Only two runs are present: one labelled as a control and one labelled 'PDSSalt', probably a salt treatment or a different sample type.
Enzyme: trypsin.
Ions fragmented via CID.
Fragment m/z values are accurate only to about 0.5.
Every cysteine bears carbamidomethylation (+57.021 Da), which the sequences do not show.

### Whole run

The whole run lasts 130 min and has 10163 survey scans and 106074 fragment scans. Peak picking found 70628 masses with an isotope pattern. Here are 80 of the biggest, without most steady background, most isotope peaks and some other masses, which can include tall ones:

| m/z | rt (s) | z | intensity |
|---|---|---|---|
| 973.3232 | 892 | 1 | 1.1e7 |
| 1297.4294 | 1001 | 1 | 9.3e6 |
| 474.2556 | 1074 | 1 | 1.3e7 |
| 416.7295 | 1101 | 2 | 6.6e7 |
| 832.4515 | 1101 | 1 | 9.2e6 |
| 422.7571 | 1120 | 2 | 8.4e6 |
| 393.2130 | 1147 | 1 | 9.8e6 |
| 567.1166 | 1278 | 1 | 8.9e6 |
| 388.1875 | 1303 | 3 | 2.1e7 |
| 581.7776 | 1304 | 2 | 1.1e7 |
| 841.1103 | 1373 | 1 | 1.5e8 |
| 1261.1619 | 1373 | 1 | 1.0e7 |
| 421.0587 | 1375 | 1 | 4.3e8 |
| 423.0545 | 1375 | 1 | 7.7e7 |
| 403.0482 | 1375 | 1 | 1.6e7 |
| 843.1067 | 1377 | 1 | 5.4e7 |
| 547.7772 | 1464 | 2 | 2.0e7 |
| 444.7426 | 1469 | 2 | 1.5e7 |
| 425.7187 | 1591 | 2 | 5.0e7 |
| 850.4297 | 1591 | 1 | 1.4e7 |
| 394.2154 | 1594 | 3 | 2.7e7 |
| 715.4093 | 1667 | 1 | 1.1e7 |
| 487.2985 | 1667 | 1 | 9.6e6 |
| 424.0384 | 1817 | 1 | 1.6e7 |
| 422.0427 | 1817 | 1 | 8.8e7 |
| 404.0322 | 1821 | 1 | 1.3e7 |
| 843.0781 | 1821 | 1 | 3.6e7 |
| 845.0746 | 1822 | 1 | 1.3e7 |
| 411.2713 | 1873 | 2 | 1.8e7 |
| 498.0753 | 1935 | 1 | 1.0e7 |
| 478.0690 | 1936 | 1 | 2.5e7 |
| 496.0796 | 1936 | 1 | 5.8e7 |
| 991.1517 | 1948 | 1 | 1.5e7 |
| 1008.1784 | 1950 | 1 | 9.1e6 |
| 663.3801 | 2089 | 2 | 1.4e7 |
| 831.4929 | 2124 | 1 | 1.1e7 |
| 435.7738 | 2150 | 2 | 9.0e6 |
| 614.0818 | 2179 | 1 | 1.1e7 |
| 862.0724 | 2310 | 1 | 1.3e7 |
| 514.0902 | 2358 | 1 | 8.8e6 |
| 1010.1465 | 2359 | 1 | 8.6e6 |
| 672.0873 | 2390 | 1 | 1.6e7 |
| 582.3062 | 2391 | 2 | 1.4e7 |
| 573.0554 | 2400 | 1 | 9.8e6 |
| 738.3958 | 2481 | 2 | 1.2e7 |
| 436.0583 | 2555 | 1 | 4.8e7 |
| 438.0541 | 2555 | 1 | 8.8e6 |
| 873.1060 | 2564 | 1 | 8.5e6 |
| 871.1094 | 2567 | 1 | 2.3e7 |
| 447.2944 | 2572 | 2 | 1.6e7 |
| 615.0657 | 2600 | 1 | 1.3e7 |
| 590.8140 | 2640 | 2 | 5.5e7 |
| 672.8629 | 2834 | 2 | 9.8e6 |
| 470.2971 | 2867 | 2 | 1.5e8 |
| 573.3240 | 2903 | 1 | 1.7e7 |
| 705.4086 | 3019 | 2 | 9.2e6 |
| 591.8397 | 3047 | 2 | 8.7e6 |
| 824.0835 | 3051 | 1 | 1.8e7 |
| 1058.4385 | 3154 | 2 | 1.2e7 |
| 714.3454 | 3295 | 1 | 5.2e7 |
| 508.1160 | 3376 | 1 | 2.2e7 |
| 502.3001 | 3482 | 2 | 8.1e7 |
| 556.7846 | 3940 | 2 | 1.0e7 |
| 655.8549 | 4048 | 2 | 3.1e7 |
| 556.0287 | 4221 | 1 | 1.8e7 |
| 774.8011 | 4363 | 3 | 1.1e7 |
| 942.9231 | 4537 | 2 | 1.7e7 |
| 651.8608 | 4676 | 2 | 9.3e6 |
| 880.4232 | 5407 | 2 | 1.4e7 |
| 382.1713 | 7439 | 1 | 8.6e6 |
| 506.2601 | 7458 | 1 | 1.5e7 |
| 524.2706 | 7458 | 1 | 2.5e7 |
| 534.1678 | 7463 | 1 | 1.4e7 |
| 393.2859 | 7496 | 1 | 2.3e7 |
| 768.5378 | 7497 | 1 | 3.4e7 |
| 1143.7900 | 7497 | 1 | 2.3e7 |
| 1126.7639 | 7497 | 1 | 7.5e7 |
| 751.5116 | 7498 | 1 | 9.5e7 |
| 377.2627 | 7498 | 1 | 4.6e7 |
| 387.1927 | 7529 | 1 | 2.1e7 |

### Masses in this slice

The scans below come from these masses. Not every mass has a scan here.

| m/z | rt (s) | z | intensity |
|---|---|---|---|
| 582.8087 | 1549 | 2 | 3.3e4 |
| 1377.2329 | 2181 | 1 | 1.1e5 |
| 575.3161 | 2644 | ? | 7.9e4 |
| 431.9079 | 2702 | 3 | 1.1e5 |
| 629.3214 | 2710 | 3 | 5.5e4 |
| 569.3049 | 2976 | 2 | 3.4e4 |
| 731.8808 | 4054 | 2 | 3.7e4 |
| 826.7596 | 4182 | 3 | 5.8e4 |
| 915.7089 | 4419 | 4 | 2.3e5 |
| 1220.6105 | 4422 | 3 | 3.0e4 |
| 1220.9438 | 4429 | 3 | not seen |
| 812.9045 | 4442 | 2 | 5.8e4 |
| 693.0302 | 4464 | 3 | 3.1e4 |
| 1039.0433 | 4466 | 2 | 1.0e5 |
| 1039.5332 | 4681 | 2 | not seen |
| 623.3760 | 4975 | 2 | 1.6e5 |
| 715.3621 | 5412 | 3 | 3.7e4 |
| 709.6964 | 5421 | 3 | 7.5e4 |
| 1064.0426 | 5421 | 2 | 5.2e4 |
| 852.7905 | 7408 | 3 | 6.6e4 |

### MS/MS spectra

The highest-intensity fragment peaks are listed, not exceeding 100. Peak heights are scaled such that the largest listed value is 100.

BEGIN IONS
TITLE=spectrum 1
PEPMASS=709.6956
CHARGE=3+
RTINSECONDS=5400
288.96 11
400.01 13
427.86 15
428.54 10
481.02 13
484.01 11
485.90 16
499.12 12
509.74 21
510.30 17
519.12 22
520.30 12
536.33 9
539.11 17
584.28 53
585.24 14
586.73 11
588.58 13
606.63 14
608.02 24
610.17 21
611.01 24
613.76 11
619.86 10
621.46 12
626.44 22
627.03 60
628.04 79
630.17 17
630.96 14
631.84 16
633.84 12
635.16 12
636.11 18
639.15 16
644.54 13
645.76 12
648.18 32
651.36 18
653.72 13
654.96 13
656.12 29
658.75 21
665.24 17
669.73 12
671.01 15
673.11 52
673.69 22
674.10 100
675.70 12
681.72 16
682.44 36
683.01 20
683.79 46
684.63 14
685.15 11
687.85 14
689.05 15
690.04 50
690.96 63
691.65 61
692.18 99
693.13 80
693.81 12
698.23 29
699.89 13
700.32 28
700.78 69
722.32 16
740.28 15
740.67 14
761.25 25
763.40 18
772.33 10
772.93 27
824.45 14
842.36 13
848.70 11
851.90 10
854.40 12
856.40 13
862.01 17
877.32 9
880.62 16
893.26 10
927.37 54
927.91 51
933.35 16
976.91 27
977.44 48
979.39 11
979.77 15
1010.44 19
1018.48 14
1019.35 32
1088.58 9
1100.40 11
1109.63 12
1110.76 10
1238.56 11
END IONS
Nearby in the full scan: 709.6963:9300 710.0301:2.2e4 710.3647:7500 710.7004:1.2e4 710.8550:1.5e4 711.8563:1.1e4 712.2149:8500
Peak identities: y4 519.12; y5 648.18; y6 761.25; y8 1018.48; y13++ 772.33; b6 584.28; b10 1010.44; b11 1109.63; b13++ 683.79; b14++ 740.28; b16++ 862.01; b17++ 927.37; b18++ 977.44; b6 iso1 585.24; b11 iso1 1110.76
Putative peptide: VAVEGQPESIVQEIENMVR (prob. 90%)

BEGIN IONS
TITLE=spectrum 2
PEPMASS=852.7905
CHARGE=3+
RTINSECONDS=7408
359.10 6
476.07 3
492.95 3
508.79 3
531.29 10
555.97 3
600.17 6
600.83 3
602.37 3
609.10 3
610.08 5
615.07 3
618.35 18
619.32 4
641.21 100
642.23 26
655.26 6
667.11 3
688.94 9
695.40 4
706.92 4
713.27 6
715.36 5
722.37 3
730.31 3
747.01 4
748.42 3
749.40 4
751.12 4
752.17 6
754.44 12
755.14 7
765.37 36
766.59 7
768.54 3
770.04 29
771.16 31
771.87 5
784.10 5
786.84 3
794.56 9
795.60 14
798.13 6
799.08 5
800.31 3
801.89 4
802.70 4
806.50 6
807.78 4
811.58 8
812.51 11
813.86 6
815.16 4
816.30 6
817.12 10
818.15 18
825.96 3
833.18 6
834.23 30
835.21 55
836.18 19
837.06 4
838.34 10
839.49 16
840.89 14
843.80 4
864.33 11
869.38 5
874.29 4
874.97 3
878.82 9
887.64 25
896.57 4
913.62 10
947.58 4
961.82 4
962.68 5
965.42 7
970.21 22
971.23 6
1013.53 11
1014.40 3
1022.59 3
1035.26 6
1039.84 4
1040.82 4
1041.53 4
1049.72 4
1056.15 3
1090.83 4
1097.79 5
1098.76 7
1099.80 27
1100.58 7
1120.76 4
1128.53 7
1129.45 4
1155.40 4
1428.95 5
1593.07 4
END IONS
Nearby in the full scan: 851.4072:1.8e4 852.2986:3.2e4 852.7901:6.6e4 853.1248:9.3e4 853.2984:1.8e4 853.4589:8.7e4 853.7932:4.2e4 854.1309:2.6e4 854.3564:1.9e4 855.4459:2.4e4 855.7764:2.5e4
Peak identities: y3 359.10; y5 531.29; y6 618.35; y7 765.37; y9 965.42; y10 1128.53; b9 812.51; b10 869.38; b15 1428.95; b18++ 896.57; b20++ 1013.53; b22++ 1099.80; y17-H2O++ 913.62; b8-H2O 695.40; b18-H2O++ 887.64; b19++ or y18-H2O++ 970.21; y6 iso1 619.32; y10 iso1 1129.45
Putative peptide: GTALGAEIVGTFVLVYTVFSATDPK (prob. 99%)

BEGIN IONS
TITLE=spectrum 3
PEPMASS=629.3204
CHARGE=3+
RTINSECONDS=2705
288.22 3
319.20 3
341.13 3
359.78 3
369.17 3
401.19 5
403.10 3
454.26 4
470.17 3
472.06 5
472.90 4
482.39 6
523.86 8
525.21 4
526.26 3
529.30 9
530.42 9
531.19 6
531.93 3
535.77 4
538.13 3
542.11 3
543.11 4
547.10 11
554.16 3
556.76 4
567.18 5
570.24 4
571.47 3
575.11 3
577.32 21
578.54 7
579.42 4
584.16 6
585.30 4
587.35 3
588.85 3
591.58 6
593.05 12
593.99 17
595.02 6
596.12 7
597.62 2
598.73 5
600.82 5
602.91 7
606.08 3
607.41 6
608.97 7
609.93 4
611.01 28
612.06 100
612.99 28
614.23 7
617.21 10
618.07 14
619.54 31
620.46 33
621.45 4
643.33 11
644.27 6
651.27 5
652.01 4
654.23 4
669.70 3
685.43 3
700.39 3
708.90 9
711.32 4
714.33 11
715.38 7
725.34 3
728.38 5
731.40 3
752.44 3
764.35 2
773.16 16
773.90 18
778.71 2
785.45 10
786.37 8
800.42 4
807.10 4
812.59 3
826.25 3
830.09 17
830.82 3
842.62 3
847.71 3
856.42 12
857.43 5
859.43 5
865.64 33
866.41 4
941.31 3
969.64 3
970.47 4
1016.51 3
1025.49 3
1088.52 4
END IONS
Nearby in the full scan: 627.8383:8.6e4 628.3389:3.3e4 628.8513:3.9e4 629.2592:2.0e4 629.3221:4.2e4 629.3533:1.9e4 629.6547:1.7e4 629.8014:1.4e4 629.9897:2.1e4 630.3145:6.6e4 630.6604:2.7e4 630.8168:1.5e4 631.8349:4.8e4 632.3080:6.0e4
Peak identities: y6 731.40; y12++ 708.90; y13++ 773.16; y14++ 830.09; y15++ 865.64; y15+++ 577.32; b4 341.13; b5 470.17; y6-NH3 714.33; y10-H2O++ 593.99; b16++ or y15-H2O++ 856.42; y6-NH3 iso1 715.38
Putative peptide: GVALEDPKTEDLSQEVR (prob. 99%)

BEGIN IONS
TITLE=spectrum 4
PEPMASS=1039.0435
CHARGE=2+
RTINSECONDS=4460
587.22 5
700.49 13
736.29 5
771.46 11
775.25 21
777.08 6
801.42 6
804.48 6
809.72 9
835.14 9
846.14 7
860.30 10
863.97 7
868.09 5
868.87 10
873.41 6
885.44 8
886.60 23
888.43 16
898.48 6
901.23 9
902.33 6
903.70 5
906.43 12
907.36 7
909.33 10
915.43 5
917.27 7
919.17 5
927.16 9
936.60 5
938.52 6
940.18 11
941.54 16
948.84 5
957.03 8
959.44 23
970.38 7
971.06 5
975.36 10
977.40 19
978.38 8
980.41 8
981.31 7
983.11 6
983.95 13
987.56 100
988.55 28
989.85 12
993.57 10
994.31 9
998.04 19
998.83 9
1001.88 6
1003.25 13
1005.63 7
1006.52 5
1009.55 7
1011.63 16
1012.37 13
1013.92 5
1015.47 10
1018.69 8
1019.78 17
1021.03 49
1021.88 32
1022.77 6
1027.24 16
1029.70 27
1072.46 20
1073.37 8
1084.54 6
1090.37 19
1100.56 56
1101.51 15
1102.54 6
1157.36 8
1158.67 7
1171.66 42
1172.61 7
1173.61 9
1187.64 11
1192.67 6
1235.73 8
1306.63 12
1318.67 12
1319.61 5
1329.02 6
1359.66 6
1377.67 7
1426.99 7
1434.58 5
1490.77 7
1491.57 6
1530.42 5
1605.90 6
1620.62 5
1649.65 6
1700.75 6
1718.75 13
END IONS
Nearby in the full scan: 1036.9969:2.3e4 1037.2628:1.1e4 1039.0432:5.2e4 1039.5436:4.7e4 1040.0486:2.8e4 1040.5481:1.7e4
Peak identities: y7 700.49; y8 771.46; y9 886.60; y10 987.56; y11 1100.56; y12 1171.66; y13 1318.67; y15 1490.77; y16 1605.90; b6 587.22; b9 906.43; b10 977.40; b11 1090.37; b13 1306.63; b14 1377.67; b18 1718.75; b9-H2O 888.43; b10-H2O 959.44; b11-H2O 1072.46; b12-H2O 1173.61; b14-H2O 1359.66; b18-H2O 1700.75; b9 iso1 907.36; b10 iso1 978.38; y10 iso1 988.55; b11-H2O iso1 1073.37; y11 iso1 1101.51; y12 iso1 1172.61; y13 iso1 1319.61
Putative peptide: ALSLSDGDFAITDANGAVVLK (prob. 99%)

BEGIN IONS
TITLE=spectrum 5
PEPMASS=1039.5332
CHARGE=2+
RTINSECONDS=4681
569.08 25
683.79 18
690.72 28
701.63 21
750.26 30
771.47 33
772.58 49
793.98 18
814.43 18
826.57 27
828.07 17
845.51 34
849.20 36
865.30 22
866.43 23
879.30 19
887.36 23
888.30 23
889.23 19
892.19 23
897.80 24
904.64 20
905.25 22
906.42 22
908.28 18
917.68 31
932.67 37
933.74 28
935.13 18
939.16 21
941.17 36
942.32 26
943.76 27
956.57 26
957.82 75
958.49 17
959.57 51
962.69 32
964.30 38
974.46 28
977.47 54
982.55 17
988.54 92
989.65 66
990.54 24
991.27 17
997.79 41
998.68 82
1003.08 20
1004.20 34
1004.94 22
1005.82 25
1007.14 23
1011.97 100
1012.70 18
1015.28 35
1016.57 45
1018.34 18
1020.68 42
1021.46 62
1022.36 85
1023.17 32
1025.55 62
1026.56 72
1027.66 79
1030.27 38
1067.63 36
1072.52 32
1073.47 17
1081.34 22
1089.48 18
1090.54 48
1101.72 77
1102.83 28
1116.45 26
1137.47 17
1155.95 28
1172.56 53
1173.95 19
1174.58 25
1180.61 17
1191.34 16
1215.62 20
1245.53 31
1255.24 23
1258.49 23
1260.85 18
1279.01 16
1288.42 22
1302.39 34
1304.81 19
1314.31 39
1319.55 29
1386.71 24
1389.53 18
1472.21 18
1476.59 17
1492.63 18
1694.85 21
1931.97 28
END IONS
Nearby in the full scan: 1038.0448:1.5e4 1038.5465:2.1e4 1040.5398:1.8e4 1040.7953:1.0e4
Peak identities: y7 701.63; y8 772.58; y9 887.36; y10 988.54; y11 1101.72; y12 1172.56; y13 1319.55; y20++ 1004.20; b10 977.47; b11 1090.54; b15 1492.63; b20 1931.97; b9-H2O 888.30; b11-H2O 1072.52; p-H2O++ 1030.27; y10 iso1 989.65; b11-H2O iso1 1073.47; y11 iso1 1102.83
Putative peptide: ALSLSDGDFAITDAN[Deamidated]GAVVLK (prob. 95%)

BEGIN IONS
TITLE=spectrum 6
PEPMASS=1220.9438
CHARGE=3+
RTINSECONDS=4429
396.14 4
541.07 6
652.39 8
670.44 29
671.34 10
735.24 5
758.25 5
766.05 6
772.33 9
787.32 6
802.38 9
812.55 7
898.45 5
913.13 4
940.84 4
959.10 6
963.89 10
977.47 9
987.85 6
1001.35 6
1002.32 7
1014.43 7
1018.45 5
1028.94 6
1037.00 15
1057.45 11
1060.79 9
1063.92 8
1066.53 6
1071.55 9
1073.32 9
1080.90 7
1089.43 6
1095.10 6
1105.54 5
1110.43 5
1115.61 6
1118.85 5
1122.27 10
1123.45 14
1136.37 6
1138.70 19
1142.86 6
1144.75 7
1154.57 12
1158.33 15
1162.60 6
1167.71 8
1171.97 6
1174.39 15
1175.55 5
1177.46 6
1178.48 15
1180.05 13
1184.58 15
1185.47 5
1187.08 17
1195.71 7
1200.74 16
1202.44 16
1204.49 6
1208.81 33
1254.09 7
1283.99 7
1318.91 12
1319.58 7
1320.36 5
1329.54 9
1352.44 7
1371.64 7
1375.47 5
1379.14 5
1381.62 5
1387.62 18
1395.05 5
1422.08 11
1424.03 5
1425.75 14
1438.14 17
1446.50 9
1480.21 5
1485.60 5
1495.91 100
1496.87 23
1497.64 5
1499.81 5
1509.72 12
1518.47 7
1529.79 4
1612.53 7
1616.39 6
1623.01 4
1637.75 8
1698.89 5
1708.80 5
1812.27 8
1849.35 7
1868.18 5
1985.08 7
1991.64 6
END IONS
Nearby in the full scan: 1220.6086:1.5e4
Peak identities: y6 670.44; y8 898.45; y18 1985.08; y21++ 1158.33; y24++ 1318.91; y25++ 1387.62; y30++ 1623.01; b27++ 1381.62; b29++ 1495.91; y6-H2O 652.39; b16-NH3 1529.79; b21-H2O++ 1037.00; y19++ or y29-H2O+++ 1057.45; b28++ or y26++ 1438.14; y6 iso1 671.34
Putative peptide: SGTAVGAELTHSFSSNENSLTFGTQHTLDPLTLVK selected as M+1 (prob. 80%); alternatively SGTAVGAELTHSFSSN[Deamidated]ENSLTFGTQHTLDPLTLVK (prob. 5%)
The 1 Da shift has two readings: isotope or deamidation.

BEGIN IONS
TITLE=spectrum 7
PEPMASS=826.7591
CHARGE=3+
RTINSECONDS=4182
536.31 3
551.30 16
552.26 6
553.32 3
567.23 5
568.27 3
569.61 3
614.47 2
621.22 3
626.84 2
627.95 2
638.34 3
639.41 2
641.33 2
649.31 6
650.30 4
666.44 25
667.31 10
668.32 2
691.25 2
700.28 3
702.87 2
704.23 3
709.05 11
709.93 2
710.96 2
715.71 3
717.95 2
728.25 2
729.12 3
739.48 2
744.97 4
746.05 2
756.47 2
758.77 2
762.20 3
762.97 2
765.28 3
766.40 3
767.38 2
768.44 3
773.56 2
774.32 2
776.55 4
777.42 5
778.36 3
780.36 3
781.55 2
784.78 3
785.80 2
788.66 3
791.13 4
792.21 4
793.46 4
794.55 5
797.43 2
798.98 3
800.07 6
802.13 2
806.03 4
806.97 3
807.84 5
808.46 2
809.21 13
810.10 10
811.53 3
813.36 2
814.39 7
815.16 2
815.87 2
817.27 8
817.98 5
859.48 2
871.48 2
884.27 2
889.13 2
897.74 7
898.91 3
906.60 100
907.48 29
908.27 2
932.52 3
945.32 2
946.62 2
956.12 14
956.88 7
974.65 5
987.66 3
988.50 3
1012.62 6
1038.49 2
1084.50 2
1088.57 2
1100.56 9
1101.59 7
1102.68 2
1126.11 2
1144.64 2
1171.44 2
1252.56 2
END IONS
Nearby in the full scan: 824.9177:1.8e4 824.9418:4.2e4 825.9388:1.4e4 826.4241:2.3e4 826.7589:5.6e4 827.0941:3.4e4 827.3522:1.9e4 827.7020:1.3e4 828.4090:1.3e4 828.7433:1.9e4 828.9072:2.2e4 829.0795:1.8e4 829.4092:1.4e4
Peak identities: y5 641.33; y7 871.48; y16++ 906.60; y17++ 956.12; b6 666.44; b6 iso1 667.31
Putative peptide: LINLLVPANVSDDQNDDPQLQR selected as M+1 (prob. 85%)

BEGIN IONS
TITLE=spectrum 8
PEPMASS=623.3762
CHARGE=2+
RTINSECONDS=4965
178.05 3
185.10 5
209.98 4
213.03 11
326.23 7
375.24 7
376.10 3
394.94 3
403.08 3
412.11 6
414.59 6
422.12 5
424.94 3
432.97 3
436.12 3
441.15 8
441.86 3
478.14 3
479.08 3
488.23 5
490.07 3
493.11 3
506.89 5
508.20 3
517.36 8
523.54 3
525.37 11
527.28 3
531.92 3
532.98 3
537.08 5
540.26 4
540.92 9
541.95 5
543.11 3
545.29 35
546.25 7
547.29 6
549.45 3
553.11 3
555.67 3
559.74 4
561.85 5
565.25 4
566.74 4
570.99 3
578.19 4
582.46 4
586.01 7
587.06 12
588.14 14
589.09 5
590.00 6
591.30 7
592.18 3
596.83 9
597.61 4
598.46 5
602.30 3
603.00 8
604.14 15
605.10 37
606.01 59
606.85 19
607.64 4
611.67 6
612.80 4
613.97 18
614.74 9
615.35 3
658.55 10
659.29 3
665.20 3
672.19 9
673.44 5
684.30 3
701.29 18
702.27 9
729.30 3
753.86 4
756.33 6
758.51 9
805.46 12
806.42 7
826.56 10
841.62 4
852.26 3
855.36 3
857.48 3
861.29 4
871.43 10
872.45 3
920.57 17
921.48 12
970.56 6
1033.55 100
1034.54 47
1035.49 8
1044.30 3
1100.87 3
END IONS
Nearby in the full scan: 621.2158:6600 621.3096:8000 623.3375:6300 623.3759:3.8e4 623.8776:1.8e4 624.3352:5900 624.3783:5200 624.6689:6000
Peak identities: y3 375.24; y4 488.23; y5 545.29; y6 658.55; y7 805.46; y8 920.57; y9 1033.55; b2 213.03; b3 326.23; b4 441.15; b5 588.14; b6 701.29; b7 758.51; b8 871.43; b9 970.56; y5-H2O 527.28; a2 185.10; y5 iso1 546.25; b5 iso1 589.09; b6 iso1 702.27; y7 iso1 806.42; b8 iso1 872.45; y8 iso1 921.48; y9 iso1 1034.54
Putative peptide: IVLDFLGLVEK (prob. 99%)

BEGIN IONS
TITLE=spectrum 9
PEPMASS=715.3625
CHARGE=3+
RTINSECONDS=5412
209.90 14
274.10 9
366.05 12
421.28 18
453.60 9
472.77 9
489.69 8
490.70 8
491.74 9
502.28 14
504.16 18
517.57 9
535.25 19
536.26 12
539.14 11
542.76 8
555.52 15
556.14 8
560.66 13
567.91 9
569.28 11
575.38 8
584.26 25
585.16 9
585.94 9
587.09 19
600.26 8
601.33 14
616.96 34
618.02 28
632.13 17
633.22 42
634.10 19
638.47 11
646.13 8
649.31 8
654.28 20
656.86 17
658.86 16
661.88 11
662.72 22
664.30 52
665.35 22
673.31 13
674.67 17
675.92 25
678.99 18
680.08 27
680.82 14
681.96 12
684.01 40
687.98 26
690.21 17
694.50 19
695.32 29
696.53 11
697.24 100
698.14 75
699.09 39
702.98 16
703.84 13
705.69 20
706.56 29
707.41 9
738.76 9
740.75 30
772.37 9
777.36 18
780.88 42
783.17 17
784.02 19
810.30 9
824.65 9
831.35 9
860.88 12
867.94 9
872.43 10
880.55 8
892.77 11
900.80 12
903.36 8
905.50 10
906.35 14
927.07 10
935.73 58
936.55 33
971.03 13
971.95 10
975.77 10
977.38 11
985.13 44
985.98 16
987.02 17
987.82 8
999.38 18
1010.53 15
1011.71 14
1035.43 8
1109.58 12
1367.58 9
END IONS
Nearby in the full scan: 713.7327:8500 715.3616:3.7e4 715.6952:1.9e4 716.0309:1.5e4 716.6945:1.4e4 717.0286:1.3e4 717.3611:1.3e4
Peak identities: y2 274.10; y3 421.28; y4 535.25; y5 664.30; y6 777.36; y7 906.35; y13++ 780.88; y17++ 987.02; b6 584.26; b8 810.30; b10 1010.53; b11 1109.58; b11++ 555.52; b13++ 684.01; b17++ 935.73; b18++ 985.13; b6 iso1 585.16; y5 iso1 665.35
Putative peptide: VAVEGQPESIVQEIENM[Oxidation]VR selected as M+1 (prob. 90%)

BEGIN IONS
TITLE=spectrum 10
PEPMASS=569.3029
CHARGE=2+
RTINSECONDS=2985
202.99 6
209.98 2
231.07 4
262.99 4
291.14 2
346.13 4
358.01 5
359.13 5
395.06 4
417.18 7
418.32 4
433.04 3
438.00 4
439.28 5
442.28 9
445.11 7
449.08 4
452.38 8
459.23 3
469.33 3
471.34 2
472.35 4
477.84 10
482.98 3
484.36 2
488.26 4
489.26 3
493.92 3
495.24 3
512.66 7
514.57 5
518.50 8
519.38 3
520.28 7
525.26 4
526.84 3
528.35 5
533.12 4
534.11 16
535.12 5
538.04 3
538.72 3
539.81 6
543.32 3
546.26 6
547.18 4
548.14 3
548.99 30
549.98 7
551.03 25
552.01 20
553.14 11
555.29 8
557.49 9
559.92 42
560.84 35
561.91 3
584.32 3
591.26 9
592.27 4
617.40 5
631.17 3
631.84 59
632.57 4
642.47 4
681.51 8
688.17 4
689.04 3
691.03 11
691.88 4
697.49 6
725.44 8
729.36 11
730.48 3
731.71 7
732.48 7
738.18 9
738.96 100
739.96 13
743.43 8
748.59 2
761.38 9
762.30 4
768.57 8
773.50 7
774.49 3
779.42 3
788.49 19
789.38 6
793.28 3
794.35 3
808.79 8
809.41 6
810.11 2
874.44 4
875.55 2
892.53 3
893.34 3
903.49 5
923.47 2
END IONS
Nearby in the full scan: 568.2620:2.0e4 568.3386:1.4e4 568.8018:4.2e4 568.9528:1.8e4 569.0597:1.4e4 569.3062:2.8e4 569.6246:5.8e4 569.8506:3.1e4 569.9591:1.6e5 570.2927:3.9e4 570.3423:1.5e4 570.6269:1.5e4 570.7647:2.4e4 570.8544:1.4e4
Peak identities: y3 291.14; y6 520.28; y7 591.26; y9 761.38; y10 874.44; b5 546.26; b6 617.40; y9-H2O 743.43; b5-H2O 528.35; p-H2O++ 559.92; y7 iso1 592.27; y9 iso1 762.30; y10 iso1 875.55
Putative peptide: DFIGIAATGSGK selected as M+1 (prob. 65%)

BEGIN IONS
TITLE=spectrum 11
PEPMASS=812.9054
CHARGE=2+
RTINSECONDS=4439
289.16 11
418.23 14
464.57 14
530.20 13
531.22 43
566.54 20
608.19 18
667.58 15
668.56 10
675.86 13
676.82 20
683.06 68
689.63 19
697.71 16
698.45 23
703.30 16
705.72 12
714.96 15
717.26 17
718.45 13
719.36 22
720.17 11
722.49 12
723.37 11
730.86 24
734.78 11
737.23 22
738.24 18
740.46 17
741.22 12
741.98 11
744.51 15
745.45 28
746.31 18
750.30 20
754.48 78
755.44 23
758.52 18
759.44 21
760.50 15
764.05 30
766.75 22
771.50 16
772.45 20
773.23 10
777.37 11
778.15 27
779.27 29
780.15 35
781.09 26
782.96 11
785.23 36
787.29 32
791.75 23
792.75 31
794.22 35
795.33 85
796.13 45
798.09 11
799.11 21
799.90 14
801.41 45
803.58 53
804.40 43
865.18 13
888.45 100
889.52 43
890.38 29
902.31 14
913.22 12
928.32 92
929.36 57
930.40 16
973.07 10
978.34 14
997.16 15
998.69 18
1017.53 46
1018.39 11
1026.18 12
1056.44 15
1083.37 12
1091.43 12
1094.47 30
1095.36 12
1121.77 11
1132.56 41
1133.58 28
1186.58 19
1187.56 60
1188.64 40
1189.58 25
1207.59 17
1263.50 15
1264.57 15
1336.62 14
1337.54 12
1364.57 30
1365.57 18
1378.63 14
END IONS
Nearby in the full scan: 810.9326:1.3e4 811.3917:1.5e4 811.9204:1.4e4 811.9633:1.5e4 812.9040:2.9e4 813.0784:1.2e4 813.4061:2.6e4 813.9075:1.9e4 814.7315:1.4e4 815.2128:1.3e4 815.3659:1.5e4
Peak identities: y2 289.16; y3 418.23; y4 531.22; y7 888.45; y8 1017.53; y9 1132.56; y10 1263.50; y11 1364.57; y11++ 683.06; b5 608.19; b6 737.23; b9 1094.47; b10 1207.59; b11 1336.62; b6-H2O 719.36; p-H2O++ 803.58; b6-H2O iso1 720.17; y7 iso1 889.52; y8 iso1 1018.39; b9 iso1 1095.36; y9 iso1 1133.58; b11 iso1 1337.54; y11 iso1 1365.57
Putative peptide: FITMDEPFLLENR (prob. 99%)

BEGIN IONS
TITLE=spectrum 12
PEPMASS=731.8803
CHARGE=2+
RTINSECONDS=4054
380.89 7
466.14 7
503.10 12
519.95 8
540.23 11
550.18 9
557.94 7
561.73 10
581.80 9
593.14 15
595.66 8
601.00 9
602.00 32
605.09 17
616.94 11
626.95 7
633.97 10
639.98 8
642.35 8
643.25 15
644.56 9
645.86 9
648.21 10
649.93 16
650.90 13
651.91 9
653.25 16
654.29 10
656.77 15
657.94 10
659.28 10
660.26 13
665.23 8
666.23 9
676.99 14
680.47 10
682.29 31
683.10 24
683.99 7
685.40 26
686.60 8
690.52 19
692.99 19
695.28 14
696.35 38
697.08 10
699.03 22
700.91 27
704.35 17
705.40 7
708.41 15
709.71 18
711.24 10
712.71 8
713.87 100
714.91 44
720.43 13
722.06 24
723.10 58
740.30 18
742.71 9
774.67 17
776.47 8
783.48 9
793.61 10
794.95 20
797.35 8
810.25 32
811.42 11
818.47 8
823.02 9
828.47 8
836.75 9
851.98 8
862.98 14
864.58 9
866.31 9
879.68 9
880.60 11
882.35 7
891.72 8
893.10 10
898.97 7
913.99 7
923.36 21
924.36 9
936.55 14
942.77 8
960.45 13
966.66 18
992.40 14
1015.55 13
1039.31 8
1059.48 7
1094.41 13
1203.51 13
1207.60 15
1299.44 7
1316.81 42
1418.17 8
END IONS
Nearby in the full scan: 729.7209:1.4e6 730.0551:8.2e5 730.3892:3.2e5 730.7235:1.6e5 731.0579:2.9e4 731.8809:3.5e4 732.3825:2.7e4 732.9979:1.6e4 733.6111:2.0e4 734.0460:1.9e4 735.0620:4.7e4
Peak identities: y4 503.10; y5 666.23; y7 810.25; y8 923.36; y12 1207.60; b7 540.23; b8 653.25; b9 740.30; b10 797.35; b11 960.45; b13 1203.51; y5-H2O 648.21; b14-NH3 1299.44; y7 iso1 811.42; y8 iso1 924.36
Putative peptide: AIAGAGVLSGYDQLQ (prob. 99%)

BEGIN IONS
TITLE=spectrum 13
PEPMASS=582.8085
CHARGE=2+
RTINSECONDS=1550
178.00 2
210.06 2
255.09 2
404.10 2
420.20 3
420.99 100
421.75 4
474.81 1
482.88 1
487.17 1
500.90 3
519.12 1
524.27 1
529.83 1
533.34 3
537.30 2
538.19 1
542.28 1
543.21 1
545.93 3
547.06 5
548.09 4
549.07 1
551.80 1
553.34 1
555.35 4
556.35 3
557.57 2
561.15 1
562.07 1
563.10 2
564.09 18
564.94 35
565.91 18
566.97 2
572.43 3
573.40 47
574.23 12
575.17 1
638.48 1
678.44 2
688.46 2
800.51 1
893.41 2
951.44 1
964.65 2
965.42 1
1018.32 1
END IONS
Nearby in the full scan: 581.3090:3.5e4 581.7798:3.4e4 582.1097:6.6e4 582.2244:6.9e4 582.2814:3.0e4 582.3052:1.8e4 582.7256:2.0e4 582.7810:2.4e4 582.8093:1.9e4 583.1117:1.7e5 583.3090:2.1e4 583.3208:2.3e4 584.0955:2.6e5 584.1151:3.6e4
Peak identities: b3-NH3 255.09; p-H2O++ 573.40
Putative peptide: LSASQSEITTK (prob. 99%)

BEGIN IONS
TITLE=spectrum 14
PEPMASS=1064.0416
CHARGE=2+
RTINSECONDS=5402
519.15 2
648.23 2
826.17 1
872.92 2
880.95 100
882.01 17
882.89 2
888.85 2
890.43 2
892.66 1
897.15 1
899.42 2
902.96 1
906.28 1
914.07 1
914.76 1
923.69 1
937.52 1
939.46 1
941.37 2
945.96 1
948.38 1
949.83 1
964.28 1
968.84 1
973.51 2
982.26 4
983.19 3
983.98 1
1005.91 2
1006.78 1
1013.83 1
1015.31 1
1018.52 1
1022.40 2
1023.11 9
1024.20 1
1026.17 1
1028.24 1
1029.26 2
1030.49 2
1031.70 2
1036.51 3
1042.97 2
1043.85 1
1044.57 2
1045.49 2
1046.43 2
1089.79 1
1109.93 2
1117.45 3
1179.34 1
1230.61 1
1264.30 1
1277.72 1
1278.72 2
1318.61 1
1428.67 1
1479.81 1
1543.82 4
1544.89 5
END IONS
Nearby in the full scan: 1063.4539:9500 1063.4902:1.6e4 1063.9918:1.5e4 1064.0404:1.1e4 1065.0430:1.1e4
Peak identities: y9 1117.45; y13 1543.82; y13 iso1 1544.89
Putative peptide: VAVEGQPESIVQEIENMVR (prob. 90%)

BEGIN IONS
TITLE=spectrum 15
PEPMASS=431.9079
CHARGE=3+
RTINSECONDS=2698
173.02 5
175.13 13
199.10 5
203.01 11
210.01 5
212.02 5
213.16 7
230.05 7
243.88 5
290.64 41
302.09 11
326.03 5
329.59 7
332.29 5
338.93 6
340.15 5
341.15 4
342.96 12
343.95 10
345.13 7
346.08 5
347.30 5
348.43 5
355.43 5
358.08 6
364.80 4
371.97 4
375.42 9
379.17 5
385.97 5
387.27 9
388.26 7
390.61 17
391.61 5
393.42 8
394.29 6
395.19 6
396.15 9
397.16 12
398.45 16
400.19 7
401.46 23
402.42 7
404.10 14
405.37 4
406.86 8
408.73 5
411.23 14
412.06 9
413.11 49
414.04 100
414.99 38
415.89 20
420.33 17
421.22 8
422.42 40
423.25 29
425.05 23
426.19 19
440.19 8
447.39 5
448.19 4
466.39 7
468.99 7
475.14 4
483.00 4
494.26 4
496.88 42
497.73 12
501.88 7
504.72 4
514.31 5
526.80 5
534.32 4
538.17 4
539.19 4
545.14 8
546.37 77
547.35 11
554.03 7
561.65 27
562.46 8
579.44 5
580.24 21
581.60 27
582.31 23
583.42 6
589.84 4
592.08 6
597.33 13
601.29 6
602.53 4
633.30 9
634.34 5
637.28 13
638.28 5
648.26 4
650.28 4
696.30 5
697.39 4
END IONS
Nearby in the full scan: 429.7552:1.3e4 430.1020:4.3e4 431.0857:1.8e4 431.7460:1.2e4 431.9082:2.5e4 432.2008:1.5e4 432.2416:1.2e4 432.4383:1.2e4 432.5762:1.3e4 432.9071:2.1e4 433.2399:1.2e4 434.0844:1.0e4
Peak identities: y1 175.13; y6 580.24; y6++ 290.64; y8++ 390.61; y9++ 440.19; y10++ 496.88; y11++ 546.37; b2 203.01; b3 302.09; b5 514.31; b6 601.29; b4-H2O or b8-H2O++ 397.16
Putative peptide: MAVLVSLPGGGHR (prob. 99%)

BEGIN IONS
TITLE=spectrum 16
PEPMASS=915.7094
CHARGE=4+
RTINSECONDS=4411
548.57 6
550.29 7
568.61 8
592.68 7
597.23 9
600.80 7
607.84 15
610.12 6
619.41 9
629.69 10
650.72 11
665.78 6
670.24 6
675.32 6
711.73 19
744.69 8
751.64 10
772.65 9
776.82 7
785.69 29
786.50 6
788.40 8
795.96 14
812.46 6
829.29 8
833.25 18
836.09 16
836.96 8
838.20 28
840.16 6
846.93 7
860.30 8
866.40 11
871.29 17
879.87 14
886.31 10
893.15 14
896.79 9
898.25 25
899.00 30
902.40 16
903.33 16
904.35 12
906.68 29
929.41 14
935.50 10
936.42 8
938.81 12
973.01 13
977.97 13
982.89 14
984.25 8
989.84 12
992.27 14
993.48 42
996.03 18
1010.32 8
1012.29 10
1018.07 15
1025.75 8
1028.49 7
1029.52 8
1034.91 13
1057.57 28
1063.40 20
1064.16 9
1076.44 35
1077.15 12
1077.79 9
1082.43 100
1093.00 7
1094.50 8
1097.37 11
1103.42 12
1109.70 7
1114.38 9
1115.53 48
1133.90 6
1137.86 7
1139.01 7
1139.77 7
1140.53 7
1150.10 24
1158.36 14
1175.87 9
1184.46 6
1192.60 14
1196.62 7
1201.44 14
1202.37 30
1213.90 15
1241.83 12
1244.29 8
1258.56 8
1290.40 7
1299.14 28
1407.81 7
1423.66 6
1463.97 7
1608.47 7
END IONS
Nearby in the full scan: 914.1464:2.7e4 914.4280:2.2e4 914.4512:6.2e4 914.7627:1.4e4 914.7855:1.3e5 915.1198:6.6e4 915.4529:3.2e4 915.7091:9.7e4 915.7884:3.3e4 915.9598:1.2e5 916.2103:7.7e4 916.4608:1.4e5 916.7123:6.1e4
Peak identities: y7 785.69; y8 899.00; y18++ 993.48; y21++ 1158.36; y24+++ 879.87; y30+++ 1082.43; y30-H2O+++ 1076.44; y19++ or y29-H2O+++ 1057.57
Putative peptide: SGTAVGAELTHSFSSNENSLTFGTQHTLDPLTLVK (prob. 99%)

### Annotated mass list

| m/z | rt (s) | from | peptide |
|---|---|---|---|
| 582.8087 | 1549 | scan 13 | LSASQSEITTK |
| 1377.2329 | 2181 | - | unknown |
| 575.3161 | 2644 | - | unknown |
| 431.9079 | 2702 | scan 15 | MAVLVSLPGGGHR |
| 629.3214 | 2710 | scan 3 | GVALEDPKTEDLSQEVR |
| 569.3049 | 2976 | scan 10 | DFIGIAATGSGK selected as M+1 (uncertain) |
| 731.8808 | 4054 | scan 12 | AIAGAGVLSGYDQLQ |
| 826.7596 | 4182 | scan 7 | LINLLVPANVSDDQNDDPQLQR selected as M+1 |
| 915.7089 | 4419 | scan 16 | SGTAVGAELTHSFSSNENSLTFGTQHTLDPLTLVK |
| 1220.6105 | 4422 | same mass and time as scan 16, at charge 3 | SGTAVGAELTHSFSSNENSLTFGTQHTLDPLTLVK |
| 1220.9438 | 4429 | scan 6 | SGTAVGAELTHSFSSNENSLTFGTQHTLDPLTLVK selected as M+1 (uncertain) |
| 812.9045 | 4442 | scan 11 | FITMDEPFLLENR |
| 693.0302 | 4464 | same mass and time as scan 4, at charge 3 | ALSLSDGDFAITDANGAVVLK |
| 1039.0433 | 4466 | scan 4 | ALSLSDGDFAITDANGAVVLK |
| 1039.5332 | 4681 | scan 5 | ALSLSDGDFAITDAN[Deamidated]GAVVLK |
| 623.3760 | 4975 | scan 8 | IVLDFLGLVEK |
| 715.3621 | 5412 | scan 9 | VAVEGQPESIVQEIENM[Oxidation]VR selected as M+1 |
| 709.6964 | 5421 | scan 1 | VAVEGQPESIVQEIENMVR |
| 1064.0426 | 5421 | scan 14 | VAVEGQPESIVQEIENMVR |
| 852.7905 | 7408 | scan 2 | GTALGAEIVGTFVLVYTVFSATDPK |